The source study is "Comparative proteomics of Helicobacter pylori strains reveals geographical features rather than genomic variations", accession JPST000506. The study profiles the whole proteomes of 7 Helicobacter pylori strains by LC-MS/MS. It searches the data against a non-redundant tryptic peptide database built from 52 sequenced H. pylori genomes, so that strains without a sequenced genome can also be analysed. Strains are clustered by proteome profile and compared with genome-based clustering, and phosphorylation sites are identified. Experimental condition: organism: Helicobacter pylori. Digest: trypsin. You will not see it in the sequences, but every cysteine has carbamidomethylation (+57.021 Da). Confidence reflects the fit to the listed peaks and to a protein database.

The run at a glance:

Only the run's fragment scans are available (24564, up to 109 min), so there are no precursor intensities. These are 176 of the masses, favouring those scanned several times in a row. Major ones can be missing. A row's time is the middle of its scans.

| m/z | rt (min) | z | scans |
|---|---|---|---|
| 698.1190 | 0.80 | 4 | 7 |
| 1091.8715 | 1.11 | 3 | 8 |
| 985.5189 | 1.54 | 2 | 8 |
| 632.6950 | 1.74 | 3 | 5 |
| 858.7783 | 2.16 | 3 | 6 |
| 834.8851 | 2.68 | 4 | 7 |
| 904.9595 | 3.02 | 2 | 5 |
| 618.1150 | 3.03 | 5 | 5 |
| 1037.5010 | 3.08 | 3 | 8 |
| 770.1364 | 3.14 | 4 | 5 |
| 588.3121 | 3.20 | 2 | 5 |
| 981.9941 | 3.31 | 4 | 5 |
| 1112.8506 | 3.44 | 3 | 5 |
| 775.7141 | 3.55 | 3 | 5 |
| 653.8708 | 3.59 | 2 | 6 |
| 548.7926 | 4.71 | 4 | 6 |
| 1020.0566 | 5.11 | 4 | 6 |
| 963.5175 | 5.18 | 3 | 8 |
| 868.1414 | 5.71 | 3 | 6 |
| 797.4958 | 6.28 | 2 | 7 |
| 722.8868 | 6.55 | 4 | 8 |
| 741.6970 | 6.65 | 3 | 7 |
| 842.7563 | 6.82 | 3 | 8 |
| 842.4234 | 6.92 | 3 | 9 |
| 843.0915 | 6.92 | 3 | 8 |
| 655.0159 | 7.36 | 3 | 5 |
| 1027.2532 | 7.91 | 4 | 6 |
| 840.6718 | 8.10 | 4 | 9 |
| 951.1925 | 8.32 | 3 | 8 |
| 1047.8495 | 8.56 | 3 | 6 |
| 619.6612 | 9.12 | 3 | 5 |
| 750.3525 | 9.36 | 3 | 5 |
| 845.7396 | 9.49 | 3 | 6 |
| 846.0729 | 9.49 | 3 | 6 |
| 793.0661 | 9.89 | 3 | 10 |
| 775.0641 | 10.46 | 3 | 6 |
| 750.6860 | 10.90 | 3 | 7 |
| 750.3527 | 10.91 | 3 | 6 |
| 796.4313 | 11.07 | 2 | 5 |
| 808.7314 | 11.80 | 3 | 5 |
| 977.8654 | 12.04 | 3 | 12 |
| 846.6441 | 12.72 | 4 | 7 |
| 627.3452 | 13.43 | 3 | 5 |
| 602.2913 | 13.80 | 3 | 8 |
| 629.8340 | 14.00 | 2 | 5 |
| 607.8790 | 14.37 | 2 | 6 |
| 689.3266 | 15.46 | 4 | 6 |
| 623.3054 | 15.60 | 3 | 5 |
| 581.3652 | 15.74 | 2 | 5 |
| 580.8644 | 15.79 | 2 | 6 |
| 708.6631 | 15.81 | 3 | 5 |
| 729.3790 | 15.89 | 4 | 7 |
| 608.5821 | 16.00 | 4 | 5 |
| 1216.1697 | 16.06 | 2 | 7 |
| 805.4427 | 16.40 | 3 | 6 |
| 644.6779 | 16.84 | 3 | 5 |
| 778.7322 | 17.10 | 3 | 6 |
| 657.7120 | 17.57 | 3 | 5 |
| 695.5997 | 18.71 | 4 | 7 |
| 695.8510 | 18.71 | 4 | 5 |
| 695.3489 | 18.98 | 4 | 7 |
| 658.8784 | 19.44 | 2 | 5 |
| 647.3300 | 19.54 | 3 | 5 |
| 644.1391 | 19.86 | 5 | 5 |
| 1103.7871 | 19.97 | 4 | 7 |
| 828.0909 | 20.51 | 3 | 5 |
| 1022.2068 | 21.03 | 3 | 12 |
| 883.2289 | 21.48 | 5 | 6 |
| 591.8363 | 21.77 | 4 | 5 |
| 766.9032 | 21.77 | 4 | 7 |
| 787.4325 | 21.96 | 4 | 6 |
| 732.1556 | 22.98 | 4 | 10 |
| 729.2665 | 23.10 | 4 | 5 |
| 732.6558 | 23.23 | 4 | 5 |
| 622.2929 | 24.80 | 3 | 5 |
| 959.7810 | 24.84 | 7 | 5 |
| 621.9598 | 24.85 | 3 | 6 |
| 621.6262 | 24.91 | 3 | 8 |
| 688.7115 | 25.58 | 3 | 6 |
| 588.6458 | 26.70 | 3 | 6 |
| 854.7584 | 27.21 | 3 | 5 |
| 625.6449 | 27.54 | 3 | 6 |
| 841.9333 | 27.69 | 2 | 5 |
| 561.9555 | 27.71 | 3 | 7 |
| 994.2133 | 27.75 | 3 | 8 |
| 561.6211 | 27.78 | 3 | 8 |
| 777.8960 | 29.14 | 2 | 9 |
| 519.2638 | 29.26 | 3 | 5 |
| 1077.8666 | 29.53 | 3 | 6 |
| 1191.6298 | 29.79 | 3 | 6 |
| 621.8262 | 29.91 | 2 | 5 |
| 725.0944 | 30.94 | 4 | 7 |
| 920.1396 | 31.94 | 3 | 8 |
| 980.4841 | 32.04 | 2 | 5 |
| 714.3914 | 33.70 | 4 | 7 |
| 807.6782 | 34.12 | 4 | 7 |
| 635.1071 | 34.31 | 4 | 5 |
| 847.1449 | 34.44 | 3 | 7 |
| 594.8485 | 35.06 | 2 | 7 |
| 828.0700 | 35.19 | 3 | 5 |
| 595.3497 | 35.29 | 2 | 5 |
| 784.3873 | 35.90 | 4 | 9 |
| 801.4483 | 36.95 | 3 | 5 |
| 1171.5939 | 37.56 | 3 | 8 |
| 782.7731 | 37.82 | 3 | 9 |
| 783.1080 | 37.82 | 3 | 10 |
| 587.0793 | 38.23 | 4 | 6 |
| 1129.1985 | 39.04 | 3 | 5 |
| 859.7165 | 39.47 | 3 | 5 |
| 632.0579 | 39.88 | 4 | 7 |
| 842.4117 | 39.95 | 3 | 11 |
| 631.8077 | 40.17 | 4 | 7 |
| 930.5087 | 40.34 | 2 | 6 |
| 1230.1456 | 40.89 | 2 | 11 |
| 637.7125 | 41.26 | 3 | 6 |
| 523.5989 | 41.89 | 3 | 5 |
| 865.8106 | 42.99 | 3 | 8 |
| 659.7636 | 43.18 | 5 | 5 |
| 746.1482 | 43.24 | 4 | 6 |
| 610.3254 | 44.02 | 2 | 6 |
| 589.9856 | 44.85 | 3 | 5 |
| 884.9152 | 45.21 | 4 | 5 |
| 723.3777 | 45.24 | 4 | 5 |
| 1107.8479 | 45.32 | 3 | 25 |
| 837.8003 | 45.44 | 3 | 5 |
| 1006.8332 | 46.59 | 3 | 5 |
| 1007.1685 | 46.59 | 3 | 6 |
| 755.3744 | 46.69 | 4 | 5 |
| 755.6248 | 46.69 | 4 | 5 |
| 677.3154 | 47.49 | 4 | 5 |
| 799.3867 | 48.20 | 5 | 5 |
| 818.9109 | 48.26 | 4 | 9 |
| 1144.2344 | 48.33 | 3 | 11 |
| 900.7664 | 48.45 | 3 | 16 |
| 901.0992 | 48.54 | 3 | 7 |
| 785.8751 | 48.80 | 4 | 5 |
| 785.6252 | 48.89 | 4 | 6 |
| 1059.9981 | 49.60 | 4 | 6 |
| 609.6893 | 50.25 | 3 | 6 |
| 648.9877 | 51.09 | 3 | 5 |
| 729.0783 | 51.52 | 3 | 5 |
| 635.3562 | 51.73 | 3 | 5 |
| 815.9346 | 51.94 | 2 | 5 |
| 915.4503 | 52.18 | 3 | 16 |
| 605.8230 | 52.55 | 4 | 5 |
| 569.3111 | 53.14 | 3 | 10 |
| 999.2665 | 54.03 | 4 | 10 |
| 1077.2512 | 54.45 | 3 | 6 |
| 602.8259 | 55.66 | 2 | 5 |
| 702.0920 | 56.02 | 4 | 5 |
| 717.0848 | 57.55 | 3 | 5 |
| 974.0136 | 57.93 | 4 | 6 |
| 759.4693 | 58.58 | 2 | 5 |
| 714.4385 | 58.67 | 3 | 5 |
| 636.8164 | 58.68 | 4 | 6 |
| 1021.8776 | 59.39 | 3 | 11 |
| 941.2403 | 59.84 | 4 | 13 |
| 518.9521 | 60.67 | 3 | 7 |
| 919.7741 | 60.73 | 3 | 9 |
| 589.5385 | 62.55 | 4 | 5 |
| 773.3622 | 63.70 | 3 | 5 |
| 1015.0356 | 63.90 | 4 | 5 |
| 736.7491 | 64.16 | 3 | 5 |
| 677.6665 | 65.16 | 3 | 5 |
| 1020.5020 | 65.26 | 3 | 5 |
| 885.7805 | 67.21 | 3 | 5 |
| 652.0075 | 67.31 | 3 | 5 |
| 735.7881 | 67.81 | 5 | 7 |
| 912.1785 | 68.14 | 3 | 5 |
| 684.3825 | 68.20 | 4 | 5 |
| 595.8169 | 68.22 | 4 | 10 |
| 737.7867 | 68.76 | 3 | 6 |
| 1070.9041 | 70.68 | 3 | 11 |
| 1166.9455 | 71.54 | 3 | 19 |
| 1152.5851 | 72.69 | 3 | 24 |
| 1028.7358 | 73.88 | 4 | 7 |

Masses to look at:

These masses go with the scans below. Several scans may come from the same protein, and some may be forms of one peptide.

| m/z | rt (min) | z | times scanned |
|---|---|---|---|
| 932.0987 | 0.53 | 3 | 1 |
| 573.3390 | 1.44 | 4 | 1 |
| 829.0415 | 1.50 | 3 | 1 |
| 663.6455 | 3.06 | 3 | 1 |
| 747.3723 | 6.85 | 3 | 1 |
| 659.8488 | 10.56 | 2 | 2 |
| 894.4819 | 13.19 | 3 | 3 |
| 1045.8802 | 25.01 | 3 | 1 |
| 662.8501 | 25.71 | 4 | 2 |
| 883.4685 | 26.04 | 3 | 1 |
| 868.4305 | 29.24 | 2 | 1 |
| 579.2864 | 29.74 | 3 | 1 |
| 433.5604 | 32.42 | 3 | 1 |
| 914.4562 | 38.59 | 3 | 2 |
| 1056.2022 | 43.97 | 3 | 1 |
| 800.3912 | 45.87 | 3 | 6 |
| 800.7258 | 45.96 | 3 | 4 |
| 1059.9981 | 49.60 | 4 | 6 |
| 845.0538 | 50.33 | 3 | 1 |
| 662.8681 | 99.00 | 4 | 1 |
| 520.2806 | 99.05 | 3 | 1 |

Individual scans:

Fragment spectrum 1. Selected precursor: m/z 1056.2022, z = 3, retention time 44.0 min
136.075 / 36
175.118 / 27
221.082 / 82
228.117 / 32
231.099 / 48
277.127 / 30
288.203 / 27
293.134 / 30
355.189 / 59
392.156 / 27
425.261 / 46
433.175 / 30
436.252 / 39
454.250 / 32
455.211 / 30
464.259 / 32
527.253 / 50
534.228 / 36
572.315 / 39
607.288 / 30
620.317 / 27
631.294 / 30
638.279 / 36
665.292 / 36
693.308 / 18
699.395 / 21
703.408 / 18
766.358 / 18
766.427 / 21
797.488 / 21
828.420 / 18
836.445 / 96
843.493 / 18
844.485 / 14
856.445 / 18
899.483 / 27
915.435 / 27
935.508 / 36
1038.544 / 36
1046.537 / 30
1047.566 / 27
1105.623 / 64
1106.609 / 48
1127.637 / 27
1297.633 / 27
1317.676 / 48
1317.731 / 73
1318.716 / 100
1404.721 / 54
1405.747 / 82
Potential peptides:
1. YGTTEIEPALATSWEISPDGLVYTFHLR | fairly confident
From: ABC transporter substrate-binding protein (HGK51_01530, A0ABD7CB08)
Ions assigned: 175.118 is y(1)+; 288.203 is y(2)+; 425.261 is y(3)+; 836.445 is y(6)+; 935.508 is y(7)+; 1105.623 is y(9)+; 1317.676 is y(11)+; 1404.721 is y(12)+; 1046.537 is y(18)++; 534.228 is b(5)-H2O+; 136.075 is Imm-Y

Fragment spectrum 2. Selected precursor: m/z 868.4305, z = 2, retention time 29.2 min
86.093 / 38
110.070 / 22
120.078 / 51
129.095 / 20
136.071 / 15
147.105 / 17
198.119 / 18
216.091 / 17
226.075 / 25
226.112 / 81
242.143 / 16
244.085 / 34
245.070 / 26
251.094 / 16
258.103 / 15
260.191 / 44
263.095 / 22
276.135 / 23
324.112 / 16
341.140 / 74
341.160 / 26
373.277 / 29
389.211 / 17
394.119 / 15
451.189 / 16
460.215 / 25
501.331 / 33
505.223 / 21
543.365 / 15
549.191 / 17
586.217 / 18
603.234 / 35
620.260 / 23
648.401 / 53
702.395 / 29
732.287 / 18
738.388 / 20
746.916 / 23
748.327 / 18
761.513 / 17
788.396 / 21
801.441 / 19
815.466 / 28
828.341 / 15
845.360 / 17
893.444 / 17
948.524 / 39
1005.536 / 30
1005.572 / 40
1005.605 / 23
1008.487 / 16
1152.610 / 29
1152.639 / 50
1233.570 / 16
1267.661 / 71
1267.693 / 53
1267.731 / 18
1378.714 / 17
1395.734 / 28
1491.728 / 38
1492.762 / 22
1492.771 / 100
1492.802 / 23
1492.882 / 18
Potential peptides:
1. ENPQDFDELFQILK | confident
From: Uncharacterized protein (HG562_03295, A0AAE7P6L3)
Ions assigned: 373.277 is y(3)+; 501.331 is y(4)+; 648.401 is y(5)+; 1005.572 is y(8)+; 1152.639 is y(9)+; 1267.661 is y(10)+; 1395.734 is y(11)+; 1492.771 is y(12)+; 341.140 is b(3)+; 1378.714 is y(11)-NH3+; 738.388 is y(12)-NH3++; 451.189 is b(4)-H2O+; 732.287 is int PQDFDE

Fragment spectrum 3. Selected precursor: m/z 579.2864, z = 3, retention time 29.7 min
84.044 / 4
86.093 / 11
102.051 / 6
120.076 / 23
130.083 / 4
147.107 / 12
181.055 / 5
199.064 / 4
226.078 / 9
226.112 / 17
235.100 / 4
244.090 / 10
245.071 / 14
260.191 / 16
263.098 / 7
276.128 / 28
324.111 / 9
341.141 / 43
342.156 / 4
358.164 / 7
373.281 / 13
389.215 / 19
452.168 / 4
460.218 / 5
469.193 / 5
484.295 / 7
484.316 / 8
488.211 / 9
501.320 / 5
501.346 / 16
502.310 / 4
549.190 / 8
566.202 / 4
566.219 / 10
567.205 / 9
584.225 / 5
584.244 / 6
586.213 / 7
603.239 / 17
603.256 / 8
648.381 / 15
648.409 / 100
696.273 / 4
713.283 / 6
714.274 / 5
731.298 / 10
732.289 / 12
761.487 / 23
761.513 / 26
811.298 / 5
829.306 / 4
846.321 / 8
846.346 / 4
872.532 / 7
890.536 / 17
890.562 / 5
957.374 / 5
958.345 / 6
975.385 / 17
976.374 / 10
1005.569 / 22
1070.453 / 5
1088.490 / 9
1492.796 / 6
Same neutral mass as scan 2, in a different charge state and at about the same time. Recurring here: that scan's b(3)+, y(3)+, y(5)+, y(8)+ and y(12)+.
Potential peptides:
1. ENPQDFDELFQILK | confident
From: Uncharacterized protein (HG562_03295, A0AAE7P6L3)
Ions assigned: 373.281 is y(3)+; 501.346 is y(4)+; 648.409 is y(5)+; 761.487 is y(6)+; 890.536 is y(7)+; 1005.569 is y(8)+; 1492.796 is y(12)+; 244.090 is b(2)+; 341.141 is b(3)+; 584.225 is b(5)+; 731.298 is b(6)+; 846.321 is b(7)+; 975.385 is b(8)+; 484.316 is y(4)-NH3+; 872.532 is y(7)-H2O+; 226.078 is b(2)-H2O+; 566.219 is b(5)-H2O+; 567.205 is b(5)-NH3+; 713.283 is b(6)-H2O+; 714.274 is b(6)-NH3+; 829.306 is b(7)-NH3+; 957.374 is b(8)-H2O+; 958.345 is b(8)-NH3+; 1070.453 is b(9)-H2O+; 358.164 is int DEL; 488.211 is int PQDF; 603.239 is int PQDFD; 84.044 is Imm-E-H2O

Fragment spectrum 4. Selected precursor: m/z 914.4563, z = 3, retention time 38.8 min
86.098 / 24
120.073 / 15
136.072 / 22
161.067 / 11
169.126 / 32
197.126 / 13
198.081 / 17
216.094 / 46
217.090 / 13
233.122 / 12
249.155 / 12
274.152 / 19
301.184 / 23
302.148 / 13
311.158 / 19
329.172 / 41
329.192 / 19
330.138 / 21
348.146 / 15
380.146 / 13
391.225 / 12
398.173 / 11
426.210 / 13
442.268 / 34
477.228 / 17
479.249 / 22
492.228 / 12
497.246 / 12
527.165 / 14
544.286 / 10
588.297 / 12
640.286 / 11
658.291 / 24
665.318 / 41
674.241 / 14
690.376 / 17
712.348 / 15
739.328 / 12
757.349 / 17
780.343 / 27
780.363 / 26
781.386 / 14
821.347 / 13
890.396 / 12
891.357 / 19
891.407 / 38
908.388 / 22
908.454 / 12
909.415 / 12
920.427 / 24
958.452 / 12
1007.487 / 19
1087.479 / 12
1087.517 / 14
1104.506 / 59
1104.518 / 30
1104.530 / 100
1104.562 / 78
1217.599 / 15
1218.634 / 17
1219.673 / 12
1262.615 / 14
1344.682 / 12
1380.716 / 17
Potential peptides:
1. NTLIYPYSFYVYLPVKDGENFAK | fairly confident
From: a variant or close relative of Succinyldiaminopimelate transaminase (HG562_03775, A0AAE7PJJ4)
Ions assigned: 665.318 is y(6)+; 780.343 is y(7)+; 908.454 is y(8)+; 1104.562 is y(10)+; 1380.716 is y(12)+; 216.094 is b(2)+; 442.268 is b(4)+; 1262.615 is b(10)+; 891.407 is y(8)-NH3+; 588.297 is b(5)-NH3+; 301.184 is a(3)+; 398.173 is int YSF; 757.349 is int PYSFYV; 86.098 is Imm-L/I

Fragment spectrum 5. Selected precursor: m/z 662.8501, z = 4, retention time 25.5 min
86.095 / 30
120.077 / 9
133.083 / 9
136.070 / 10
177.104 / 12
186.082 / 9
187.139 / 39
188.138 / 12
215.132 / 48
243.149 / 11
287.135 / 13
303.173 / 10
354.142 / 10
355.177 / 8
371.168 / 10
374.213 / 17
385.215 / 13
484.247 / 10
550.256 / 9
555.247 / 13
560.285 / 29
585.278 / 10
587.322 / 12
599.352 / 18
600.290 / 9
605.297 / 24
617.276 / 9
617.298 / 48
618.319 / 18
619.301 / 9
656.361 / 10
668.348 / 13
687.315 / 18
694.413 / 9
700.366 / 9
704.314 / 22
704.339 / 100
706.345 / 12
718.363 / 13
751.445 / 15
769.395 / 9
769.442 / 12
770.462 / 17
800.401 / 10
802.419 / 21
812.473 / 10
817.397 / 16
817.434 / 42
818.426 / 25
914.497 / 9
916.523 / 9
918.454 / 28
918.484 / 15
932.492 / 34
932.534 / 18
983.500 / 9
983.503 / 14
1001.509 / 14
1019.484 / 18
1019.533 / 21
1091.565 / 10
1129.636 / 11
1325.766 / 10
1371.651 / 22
Potential peptides:
1. TLIDVGLGYITLGQNATTLSGGEAQR | fairly confident
From: a variant or close relative of UvrABC system protein A (uvrA, P56474)
Ions assigned: 303.173 is y(2)+; 374.213 is y(3)+; 560.285 is y(5)+; 617.298 is y(6)+; 704.339 is y(7)+; 918.454 is y(9)+; 802.419 is y(16)++; 599.352 is b(6)+; 769.442 is b(8)+; 932.492 is b(9)+; 687.315 is y(7)-NH3+; 800.401 is y(8)-NH3+; 1001.509 is y(10)-H2O+; 1371.651 is y(14)-H2O+; 694.413 is b(7)-H2O+; 751.445 is b(8)-H2O+; 914.497 is b(9)-H2O+; 287.135 is int NAT; 371.168 is int GQNA; 86.095 is Imm-L/I

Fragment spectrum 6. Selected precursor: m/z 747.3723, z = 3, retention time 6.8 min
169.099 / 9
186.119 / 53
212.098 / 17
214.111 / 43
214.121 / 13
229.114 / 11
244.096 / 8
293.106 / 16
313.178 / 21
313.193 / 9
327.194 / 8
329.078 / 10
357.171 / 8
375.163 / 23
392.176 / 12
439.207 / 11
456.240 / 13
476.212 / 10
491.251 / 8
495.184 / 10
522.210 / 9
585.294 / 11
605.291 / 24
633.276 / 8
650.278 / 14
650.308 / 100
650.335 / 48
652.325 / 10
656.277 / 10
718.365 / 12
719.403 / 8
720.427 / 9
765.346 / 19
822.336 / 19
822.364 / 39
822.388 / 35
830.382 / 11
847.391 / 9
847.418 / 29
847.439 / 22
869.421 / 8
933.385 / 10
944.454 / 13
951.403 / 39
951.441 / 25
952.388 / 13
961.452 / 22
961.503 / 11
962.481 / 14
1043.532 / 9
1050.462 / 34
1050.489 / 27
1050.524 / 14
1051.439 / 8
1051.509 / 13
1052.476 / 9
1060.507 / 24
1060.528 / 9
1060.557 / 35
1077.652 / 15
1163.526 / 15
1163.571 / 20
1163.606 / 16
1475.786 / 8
Potential peptides: none found

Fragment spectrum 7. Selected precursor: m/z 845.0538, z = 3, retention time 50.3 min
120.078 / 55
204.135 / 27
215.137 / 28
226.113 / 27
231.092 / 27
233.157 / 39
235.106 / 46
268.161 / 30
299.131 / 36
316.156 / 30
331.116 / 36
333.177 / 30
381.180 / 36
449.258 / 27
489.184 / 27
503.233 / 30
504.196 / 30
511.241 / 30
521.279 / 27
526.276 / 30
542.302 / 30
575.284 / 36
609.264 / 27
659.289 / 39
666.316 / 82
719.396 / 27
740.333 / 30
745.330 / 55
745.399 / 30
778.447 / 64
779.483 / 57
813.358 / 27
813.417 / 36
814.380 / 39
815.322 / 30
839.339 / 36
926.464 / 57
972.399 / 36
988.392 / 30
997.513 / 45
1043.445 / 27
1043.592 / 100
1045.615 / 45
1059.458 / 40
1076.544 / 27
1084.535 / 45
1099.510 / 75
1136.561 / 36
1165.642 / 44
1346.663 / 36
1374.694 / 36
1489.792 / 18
Potential peptides:
1. DNTPGCTLEAKDFSALFNEFEK | fairly confident
From: a variant or close relative of Putative peroxiredoxin bcp (BB468_06215, A0A083YDS9)
Ions assigned: 666.316 is y(5)+; 926.464 is y(7)+; 997.513 is y(8)+; 1084.535 is y(9)+; 988.392 is b(9)+; 1059.458 is b(10)+

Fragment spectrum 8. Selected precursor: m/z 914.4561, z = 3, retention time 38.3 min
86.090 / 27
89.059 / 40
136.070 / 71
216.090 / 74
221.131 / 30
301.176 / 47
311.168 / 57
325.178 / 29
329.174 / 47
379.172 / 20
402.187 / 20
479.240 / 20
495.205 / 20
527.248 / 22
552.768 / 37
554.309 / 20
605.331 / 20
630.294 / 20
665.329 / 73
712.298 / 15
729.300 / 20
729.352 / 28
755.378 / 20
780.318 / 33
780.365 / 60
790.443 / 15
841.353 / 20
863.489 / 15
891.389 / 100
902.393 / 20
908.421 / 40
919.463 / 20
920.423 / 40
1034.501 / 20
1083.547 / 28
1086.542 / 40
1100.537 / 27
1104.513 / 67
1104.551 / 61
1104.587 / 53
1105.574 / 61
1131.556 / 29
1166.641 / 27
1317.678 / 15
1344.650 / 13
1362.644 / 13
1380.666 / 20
Potential peptides:
1. NTLIYPYSFYVYLPVQN(deam)GENFAK | fairly confident
From: a variant or close relative of Succinyldiaminopimelate transaminase (HG562_03775, A0AAE7PJJ4)
Ions assigned: 665.329 is y(6)+; 780.365 is y(7)+; 908.421 is y(8)+; 1104.551 is y(10)+; 552.768 is y(10)++; 1380.666 is y(12)+; 605.331 is b(5)+; 891.389 is y(8)-NH3+; 1086.542 is y(10)-H2O+; 1362.644 is y(12)-H2O+; 311.168 is b(3)-H2O+; 1344.650 is b(11)-NH3+

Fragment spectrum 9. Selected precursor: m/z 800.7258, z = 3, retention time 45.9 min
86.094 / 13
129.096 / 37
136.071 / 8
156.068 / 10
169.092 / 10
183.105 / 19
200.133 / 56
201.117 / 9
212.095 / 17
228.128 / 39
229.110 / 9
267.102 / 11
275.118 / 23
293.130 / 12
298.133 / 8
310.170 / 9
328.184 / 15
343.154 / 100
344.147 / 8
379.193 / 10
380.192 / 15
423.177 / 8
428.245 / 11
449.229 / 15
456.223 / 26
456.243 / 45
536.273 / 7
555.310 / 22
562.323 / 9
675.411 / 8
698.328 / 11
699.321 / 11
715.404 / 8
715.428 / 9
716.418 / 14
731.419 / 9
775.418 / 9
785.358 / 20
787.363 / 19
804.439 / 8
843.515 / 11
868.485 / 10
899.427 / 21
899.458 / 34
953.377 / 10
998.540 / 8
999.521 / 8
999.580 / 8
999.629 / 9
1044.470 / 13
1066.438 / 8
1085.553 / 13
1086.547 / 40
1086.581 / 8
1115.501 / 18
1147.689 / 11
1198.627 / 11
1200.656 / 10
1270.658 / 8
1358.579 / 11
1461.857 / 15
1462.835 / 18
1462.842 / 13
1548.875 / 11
Potential peptides:
1. QVVCAASDGATAALSVISYLEHH isolated at M+1 | doubtful
From: Thioredoxin reductase (trxB, P56431), if the peptide is right
Ions assigned: 293.130 is y(2)+; 698.328 is y(5)+; 785.358 is y(6)+; 310.170 is b(3)-NH3+; 699.321 is b(7)-NH3+; 86.094 is Imm-L/I

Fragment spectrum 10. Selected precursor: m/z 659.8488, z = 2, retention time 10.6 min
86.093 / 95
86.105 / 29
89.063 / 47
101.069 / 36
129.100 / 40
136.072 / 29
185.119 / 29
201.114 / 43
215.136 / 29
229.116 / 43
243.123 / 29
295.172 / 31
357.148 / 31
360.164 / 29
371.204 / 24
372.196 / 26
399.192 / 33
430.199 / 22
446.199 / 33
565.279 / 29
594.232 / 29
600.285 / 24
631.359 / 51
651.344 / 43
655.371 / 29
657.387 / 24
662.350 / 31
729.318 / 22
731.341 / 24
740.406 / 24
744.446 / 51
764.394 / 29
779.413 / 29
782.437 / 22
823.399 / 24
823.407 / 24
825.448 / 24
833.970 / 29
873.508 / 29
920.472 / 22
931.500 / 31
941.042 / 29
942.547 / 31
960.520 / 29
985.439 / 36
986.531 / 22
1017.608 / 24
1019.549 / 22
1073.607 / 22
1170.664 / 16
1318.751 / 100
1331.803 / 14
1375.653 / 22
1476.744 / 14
Potential peptides:
1. MNLSEIEELIK | confident
From: Biotin carboxyl carrier protein of acetyl-CoA carboxylase (accB, A0A4Y4XBF6)
Ions assigned: 631.359 is y(5)+; 744.446 is y(6)+; 873.508 is y(7)+; 960.520 is y(8)+; 1073.607 is y(9)+; 446.199 is b(4)+; 651.344 is precursor-NH3++; 86.093 is Imm-L/I

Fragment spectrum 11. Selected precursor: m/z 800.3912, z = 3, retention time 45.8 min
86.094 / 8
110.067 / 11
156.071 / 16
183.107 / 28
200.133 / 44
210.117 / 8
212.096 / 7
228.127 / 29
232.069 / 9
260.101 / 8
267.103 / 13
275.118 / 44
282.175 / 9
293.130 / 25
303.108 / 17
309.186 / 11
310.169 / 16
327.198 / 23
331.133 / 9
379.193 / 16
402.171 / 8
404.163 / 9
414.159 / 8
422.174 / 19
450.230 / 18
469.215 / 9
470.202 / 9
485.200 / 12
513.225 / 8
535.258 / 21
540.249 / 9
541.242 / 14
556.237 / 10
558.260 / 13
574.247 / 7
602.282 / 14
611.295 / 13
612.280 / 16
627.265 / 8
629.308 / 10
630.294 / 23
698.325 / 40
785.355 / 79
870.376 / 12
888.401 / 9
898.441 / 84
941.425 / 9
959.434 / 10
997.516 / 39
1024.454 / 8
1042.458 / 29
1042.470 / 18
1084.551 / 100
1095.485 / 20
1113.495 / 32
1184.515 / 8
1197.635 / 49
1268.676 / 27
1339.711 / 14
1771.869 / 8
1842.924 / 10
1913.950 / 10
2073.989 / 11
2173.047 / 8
Potential peptides:
1. QVVCAASDGATAALSVISYLEHH | confident
From: Thioredoxin reductase (trxB, P56431)
Ions assigned: 293.130 is y(2)+; 422.174 is y(3)+; 535.258 is y(4)+; 698.325 is y(5)+; 785.355 is y(6)+; 898.441 is y(7)+; 997.516 is y(8)+; 1084.551 is y(9)+; 1197.635 is y(10)+; 1268.676 is y(11)+; 1339.711 is y(12)+; 327.198 is b(3)+; 558.260 is b(5)+; 629.308 is b(6)+; 888.401 is b(9)+; 959.434 is b(10)+; 404.163 is y(3)-H2O+; 469.215 is b(4)-H2O+; 470.202 is b(4)-NH3+; 540.249 is b(5)-H2O+; 541.242 is b(5)-NH3+; 611.295 is b(6)-H2O+; 612.280 is b(6)-NH3+; 870.376 is b(9)-H2O+; 941.425 is b(10)-H2O+; 1042.458 is b(11)-H2O+; 1113.495 is b(12)-H2O+; 1184.515 is b(13)-H2O+; 86.094 is Imm-L/I

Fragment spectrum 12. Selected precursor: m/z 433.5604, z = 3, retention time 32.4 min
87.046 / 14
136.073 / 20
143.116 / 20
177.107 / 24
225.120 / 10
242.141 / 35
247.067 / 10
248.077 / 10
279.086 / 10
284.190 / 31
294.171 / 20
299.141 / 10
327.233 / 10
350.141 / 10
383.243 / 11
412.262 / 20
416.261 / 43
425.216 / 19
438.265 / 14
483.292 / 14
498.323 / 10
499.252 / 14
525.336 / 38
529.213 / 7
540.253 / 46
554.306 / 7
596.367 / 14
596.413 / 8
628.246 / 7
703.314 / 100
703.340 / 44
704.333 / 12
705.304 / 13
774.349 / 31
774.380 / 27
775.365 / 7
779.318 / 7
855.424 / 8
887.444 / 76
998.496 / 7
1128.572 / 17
Potential peptides:
1. GIIQIAYDMFK | confident
From: UvrABC system protein A (uvrA, P56474)
Ions assigned: 425.216 is y(3)+; 540.253 is y(4)+; 703.314 is y(5)+; 774.349 is y(6)+; 887.444 is y(7)+; 1128.572 is y(9)+; 412.262 is b(4)+; 525.336 is b(5)+; 596.367 is b(6)+; 499.252 is y(8)-H2O++; 143.116 is a(2)+

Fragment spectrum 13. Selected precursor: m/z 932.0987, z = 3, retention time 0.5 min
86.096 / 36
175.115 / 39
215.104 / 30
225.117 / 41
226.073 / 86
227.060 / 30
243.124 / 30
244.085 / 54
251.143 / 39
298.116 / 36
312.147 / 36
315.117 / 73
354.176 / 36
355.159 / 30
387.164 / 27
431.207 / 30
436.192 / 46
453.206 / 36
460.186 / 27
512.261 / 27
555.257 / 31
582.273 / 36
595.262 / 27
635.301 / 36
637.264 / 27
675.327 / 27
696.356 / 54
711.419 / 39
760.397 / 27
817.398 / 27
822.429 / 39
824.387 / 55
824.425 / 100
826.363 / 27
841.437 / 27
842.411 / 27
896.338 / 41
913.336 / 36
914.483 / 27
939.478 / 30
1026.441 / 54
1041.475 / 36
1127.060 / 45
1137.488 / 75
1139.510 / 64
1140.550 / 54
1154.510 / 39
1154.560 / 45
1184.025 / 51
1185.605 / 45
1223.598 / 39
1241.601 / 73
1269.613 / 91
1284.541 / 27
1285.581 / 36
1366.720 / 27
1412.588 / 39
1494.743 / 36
Potential peptides:
1. ENAIDEQARELLEENTDEIEFMR | fairly confident
From: Competence protein (AA973_05590, A0A024C9F8)
Ions assigned: 175.115 is y(1)+; 582.273 is y(4)+; 824.387 is y(6)+; 1154.510 is y(9)+; 1412.588 is y(11)+; 1184.025 is y(19)++; 1269.613 is b(11)+; 635.301 is b(11)++; 436.192 is y(3)-NH3+; 1137.488 is y(9)-NH3+; 227.060 is b(2)-NH3+; 1139.510 is b(10)-NH3+; 1041.475 is b(18)-H2O++; 1241.601 is a(11)+; 86.096 is Imm-L/I

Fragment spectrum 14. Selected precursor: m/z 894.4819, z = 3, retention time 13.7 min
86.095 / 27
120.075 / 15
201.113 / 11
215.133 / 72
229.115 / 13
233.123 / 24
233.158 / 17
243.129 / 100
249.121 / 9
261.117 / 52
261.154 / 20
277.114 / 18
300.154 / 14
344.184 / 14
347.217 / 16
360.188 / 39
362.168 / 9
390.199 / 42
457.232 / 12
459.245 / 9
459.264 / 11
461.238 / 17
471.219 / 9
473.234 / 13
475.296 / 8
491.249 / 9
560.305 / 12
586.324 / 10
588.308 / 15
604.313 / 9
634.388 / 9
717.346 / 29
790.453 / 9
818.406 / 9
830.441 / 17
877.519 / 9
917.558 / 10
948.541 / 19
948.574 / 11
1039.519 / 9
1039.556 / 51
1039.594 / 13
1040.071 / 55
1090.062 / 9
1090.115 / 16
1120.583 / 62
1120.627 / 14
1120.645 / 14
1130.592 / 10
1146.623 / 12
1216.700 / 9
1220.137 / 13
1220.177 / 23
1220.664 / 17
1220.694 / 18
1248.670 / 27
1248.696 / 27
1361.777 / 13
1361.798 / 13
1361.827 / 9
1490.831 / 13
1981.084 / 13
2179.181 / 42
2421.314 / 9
Potential peptides:
1. IEFLTPYVVEEIKGDASGVSSLSIK | confident
From: Thioredoxin reductase (trxB, P56431)
Ions assigned: 634.388 is y(6)+; 790.453 is y(8)+; 948.541 is y(10)+; 1120.583 is y(12)+; 1248.670 is y(13)+; 1361.777 is y(14)+; 1490.831 is y(15)+; 1981.084 is y(19)+; 1039.556 is y(20)++; 2179.181 is y(21)+; 1090.062 is y(21)++; 1146.623 is y(22)++; 1220.137 is y(23)++; 243.129 is b(2)+; 390.199 is b(3)+; 2421.314 is y(23)-H2O+; 586.324 is b(5)-H2O+; 457.232 is int VVEE; 459.264 is int FLTP; 461.238 is int TPYV; 491.249 is int EFLT; 588.308 is int PYVVE; 717.346 is int PYVVEE; 86.095 is Imm-L/I

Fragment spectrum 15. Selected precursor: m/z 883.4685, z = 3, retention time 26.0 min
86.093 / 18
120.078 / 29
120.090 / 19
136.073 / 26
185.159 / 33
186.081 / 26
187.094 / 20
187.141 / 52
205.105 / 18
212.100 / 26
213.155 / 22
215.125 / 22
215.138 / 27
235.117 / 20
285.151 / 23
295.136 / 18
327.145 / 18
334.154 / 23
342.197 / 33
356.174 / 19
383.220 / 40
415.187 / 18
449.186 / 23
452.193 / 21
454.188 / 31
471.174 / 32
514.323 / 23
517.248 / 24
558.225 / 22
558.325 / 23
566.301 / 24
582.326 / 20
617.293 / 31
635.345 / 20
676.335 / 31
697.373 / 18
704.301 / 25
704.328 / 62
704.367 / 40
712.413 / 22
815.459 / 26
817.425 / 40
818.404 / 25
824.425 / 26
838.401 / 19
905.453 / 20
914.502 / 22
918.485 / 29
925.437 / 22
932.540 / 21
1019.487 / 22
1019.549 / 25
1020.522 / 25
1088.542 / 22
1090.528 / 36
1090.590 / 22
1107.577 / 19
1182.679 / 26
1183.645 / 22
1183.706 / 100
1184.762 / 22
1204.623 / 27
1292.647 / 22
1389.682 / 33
Potential peptides:
1. TLIDVGLGYITLGQNATTLSGGEAQR | fairly confident
From: a variant or close relative of UvrABC system protein A (uvrA, P56474)
Ions assigned: 617.293 is y(6)+; 704.328 is y(7)+; 817.425 is y(8)+; 1019.487 is y(10)+; 1090.528 is y(11)+; 1389.682 is y(14)+; 215.138 is b(2)+; 712.413 is b(7)+; 914.502 is b(9)-H2O+; 187.141 is a(2)+; 86.093 is Imm-L/I; 136.073 is Imm-Y

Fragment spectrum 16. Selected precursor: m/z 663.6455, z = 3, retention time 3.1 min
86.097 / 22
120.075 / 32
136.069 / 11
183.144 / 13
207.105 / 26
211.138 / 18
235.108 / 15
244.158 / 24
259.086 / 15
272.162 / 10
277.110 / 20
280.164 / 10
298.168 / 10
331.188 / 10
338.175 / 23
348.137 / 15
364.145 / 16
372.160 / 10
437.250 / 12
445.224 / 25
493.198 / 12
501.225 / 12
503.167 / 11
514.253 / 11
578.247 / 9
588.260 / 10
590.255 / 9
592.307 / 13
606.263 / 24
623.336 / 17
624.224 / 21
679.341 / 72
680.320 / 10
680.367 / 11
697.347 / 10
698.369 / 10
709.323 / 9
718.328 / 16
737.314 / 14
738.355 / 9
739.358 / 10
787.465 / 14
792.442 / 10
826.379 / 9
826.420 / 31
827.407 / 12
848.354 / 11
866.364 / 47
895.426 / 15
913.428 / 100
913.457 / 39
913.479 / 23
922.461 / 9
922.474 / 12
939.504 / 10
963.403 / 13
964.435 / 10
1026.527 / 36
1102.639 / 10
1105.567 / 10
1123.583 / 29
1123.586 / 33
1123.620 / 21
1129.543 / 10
Potential peptides:
1. MSFEELEPLSFSFNSPK | confident
From: UvrABC system protein A (uvrA, P56474)
Ions assigned: 592.307 is y(5)+; 679.341 is y(6)+; 826.420 is y(7)+; 913.428 is y(8)+; 1026.527 is y(9)+; 1123.583 is y(10)+; 624.224 is b(5)+; 737.314 is b(6)+; 866.364 is b(7)+; 963.403 is b(8)+; 895.426 is y(8)-H2O+; 1105.567 is y(10)-H2O+; 739.358 is y(13)-NH3++; 348.137 is b(3)-H2O+; 848.354 is b(7)-H2O+; 709.323 is a(6)+; 86.097 is Imm-L/I

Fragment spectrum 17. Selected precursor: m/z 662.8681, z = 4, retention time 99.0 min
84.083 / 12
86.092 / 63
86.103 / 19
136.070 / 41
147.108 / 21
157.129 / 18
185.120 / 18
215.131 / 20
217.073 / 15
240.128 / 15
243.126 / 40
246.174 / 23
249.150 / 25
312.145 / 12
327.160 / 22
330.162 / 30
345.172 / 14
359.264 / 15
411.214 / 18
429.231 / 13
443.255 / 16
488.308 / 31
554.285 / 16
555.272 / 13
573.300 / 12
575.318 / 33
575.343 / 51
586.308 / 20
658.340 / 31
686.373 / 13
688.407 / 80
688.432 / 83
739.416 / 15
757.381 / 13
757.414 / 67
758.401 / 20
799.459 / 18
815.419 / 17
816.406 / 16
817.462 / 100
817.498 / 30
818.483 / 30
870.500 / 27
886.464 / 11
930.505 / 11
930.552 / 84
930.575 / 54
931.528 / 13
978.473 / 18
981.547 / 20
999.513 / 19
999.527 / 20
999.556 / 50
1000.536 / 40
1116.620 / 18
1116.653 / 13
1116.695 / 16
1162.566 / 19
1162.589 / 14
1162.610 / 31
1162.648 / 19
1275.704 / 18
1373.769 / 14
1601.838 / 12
Potential peptides:
1. AISKEEVLEYIGSLSVLELSELVK | confident
From: Large ribosomal subunit protein bL12 (rplL, P55834)
Ions assigned: 359.264 is y(3)+; 488.308 is y(4)+; 575.343 is y(5)+; 688.432 is y(6)+; 817.462 is y(7)+; 930.552 is y(8)+; 1116.653 is y(10)+; 1373.769 is y(13)+; 658.340 is b(6)+; 757.414 is b(7)+; 870.500 is b(8)+; 999.527 is b(9)+; 1162.589 is b(10)+; 1275.704 is b(11)+; 799.459 is y(7)-H2O+; 1116.620 is y(20)-NH3++; 573.300 is b(10)-NH3++; 758.401 is b(14)-NH3++; 1601.838 is b(15)-H2O+

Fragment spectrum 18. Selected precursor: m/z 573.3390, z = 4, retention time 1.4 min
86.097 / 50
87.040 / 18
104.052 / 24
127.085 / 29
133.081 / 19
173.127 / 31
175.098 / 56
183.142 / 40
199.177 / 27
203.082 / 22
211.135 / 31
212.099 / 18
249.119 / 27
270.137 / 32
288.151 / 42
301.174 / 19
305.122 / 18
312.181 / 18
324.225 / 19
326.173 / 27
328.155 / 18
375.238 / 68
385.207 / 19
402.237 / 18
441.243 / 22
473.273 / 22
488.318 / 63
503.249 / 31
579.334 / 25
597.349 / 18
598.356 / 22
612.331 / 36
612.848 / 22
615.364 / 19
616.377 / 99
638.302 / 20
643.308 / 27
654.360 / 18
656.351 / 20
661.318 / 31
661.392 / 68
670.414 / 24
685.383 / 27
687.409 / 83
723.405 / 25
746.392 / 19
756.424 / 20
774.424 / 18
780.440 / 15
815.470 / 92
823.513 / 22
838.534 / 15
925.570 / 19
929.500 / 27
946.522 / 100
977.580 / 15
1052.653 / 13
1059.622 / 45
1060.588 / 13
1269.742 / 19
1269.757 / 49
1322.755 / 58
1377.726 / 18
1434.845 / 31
Potential peptides:
1. SSLILQTLLPTAQTLLNHAKK | fairly confident
From: UvrABC system protein A (uvrA, P56474)
Ions assigned: 597.349 is y(5)+; 823.513 is y(7)+; 612.848 is y(11)++; 661.392 is y(12)++; 1434.845 is y(13)+; 288.151 is b(3)+; 86.097 is Imm-L/I
Apparently also in the isolation window: AMFTPLIMQAQLSLR [z=3] - 375.238 is y(3)+; 488.318 is y(4)+; 616.377 is y(5)+; 774.424 is b(7)+; 815.470 is y(7)+; 1269.742 is y(11)+

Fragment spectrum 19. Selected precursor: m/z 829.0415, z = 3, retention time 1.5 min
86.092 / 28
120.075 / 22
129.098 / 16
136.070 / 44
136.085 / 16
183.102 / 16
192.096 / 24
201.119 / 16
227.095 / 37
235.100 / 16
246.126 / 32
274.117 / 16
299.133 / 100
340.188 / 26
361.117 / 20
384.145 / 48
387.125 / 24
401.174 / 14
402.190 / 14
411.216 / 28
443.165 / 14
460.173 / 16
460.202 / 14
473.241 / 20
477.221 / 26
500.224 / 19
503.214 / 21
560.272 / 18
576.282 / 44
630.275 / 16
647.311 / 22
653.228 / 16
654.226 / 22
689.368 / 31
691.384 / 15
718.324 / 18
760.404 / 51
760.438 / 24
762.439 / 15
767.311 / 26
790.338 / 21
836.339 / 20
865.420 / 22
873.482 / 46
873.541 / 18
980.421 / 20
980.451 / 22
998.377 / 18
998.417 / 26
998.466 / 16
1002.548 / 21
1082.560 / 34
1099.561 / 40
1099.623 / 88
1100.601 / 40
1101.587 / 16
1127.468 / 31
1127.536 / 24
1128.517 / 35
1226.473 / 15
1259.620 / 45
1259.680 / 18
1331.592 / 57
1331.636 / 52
Potential peptides:
1. CIYCGLCAEVCPELAIVMGNR | confident
From: NADH-quinone oxidoreductase subunit I (nuoI, O25858)
Ions assigned: 477.221 is y(4)+; 576.282 is y(5)+; 689.368 is y(6)+; 760.404 is y(7)+; 873.482 is y(8)+; 1002.548 is y(9)+; 1099.561 is y(10)+; 1259.620 is y(11)+; 274.117 is b(2)+; 654.226 is b(5)+; 767.311 is b(6)+; 998.377 is b(8)+; 1226.473 is b(10)+; 460.202 is y(4)-NH3+; 1082.560 is y(10)-NH3+; 246.126 is a(2)+; 411.216 is int PELA

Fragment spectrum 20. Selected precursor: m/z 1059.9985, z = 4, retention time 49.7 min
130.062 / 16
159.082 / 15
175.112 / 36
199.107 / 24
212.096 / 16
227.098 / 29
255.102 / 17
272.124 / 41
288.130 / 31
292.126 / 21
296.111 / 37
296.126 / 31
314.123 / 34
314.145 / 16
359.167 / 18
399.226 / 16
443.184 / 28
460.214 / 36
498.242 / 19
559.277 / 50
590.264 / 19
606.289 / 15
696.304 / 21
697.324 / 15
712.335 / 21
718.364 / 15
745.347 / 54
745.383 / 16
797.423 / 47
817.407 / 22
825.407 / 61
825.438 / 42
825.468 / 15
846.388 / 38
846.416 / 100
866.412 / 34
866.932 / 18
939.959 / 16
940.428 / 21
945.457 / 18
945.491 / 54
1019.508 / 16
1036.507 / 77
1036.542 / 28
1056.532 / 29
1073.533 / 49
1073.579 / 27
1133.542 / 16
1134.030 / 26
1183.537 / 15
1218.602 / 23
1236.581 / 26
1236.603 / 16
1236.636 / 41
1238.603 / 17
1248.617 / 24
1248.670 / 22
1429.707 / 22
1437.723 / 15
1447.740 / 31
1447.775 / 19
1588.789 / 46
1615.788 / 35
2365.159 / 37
Potential peptides: no confident match

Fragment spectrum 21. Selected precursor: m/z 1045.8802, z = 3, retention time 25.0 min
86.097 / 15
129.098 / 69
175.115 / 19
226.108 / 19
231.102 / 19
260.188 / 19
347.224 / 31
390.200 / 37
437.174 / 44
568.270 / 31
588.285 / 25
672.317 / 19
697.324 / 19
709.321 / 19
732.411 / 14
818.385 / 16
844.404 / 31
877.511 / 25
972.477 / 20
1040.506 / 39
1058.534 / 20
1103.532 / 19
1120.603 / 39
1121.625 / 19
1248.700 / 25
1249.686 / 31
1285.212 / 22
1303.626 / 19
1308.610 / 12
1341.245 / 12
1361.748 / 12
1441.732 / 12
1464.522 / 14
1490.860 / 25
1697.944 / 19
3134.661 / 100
Potential peptides:
1. N(-nh3)NDKIEFLTPYVVEEIKGDASGVSSLSIK | doubtful
2. NN(-nh3)DKIEFLTPYVVEEIKGDASGVSSLSIK | doubtful
From: Thioredoxin reductase (trxB, P56431), if the peptide is right
Ions assigned for the first candidate: 877.511 is y(9)+; 1120.603 is y(12)+; 1248.700 is y(13)+; 1341.245 is y(25)++; 568.270 is b(5)+; 697.324 is b(6)+; 844.404 is b(7)+; 1058.534 is b(9)+; 1040.506 is b(9)-H2O+; 86.097 is Imm-L/I

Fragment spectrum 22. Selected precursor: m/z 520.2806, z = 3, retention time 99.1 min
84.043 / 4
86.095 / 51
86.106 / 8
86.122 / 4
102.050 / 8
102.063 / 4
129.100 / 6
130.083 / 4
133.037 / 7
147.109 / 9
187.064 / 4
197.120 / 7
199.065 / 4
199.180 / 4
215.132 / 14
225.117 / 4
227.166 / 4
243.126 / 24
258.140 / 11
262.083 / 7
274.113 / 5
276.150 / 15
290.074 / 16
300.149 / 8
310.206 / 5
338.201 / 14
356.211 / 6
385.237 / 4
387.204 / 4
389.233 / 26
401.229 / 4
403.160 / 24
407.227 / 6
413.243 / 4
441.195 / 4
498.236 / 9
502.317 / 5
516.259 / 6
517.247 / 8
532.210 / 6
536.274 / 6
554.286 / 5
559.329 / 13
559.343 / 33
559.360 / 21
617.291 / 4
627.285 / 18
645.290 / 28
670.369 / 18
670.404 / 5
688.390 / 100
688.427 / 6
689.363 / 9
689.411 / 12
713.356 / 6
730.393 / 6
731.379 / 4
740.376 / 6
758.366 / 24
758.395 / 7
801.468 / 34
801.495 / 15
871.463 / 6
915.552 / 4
Potential peptides:
1. ELLCELIEGILEK | confident
From: Competence protein (AA973_05590, A0A024C9F8)
Ions assigned: 276.150 is y(2)+; 389.233 is y(3)+; 502.317 is y(4)+; 559.343 is y(5)+; 688.390 is y(6)+; 801.468 is y(7)+; 516.259 is b(4)+; 645.290 is b(5)+; 758.366 is b(6)+; 871.463 is b(7)+; 258.140 is y(2)-H2O+; 670.369 is y(6)-H2O+; 338.201 is b(3)-H2O+; 498.236 is b(4)-H2O+; 627.285 is b(5)-H2O+; 740.376 is b(6)-H2O+; 617.291 is a(5)+; 387.204 is int LLC; 403.160 is int LCE; 84.043 is Imm-E-H2O; 86.095 is Imm-L/I

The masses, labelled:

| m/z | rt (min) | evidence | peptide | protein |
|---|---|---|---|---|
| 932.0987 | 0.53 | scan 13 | ENAIDEQARELLEENTDEIEFMR | Competence protein (A0A024C9F8) |
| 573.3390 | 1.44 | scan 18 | SSLILQTLLPTAQTLLNHAKK | uvrA |
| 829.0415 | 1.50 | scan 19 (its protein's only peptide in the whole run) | CIYCGLCAEVCPELAIVMGNR | nuoI (rests on one peptide) |
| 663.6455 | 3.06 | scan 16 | MSFEELEPLSFSFNSPK | uvrA |
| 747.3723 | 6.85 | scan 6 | no label | - |
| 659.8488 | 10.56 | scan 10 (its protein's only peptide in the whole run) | MNLSEIEELIK | accB (rests on one peptide) |
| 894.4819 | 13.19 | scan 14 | IEFLTPYVVEEIKGDASGVSSLSIK | trxB |
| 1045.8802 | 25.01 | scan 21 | N(-nh3)NDKIEFLTPYVVEEIKGDASGVSSLSIK (only a guess) | trxB, if the peptide is right |
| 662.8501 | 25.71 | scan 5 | TLIDVGLGYITLGQNATTLSGGEAQR | a variant or close relative of uvrA |
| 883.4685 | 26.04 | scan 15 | TLIDVGLGYITLGQNATTLSGGEAQR | a variant or close relative of uvrA |
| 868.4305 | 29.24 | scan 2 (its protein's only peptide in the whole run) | ENPQDFDELFQILK | Uncharacterized protein (A0AAE7P6L3) (rests on one peptide) |
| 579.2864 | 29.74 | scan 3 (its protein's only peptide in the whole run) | ENPQDFDELFQILK | Uncharacterized protein (A0AAE7P6L3) (rests on one peptide) |
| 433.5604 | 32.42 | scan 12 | GIIQIAYDMFK | uvrA |
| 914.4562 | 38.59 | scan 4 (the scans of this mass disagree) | NTLIYPYSFYVYLPVKDGENFAK | a variant or close relative of Succinyldiaminopimelate transaminase (A0AAE7PJJ4) |
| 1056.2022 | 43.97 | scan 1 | YGTTEIEPALATSWEISPDGLVYTFHLR | ABC transporter substrate-binding protein (A0ABD7CB08) |
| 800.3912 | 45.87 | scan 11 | QVVCAASDGATAALSVISYLEHH | trxB |
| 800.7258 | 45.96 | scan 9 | QVVCAASDGATAALSVISYLEHH isolated at M+1 (only a guess) | trxB, if the peptide is right |
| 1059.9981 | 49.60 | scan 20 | no label | - |
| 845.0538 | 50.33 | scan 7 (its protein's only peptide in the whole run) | DNTPGCTLEAKDFSALFNEFEK | a variant or close relative of Putative peroxiredoxin bcp (A0A083YDS9) (rests on one peptide) |
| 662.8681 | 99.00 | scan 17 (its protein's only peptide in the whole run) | AISKEEVLEYIGSLSVLELSELVK | rplL (rests on one peptide) |
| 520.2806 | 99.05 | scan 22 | ELLCELIEGILEK | Competence protein (A0A024C9F8) |

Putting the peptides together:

- Scans 4 and 8: 2 peptides of Succinyldiaminopimelate transaminase (HG562_03775, A0AAE7PJJ4) or of its close relatives.
- Scans 5, 12, 15, 16 and 18: 4 peptides of UvrABC system protein A (uvrA, P56474) or of its close relatives.
- Scans 11 and 14: 2 peptides of Thioredoxin reductase (trxB, P56431). These scans cover residues 194-218 and 289-311 of its 311 residues. Scans 9 and 21 may belong here too.
- Scans 13 and 22: 2 peptides of Competence protein (AA973_05590, A0A024C9F8). These scans cover residues 32-44 and 49-71 of its 183 residues.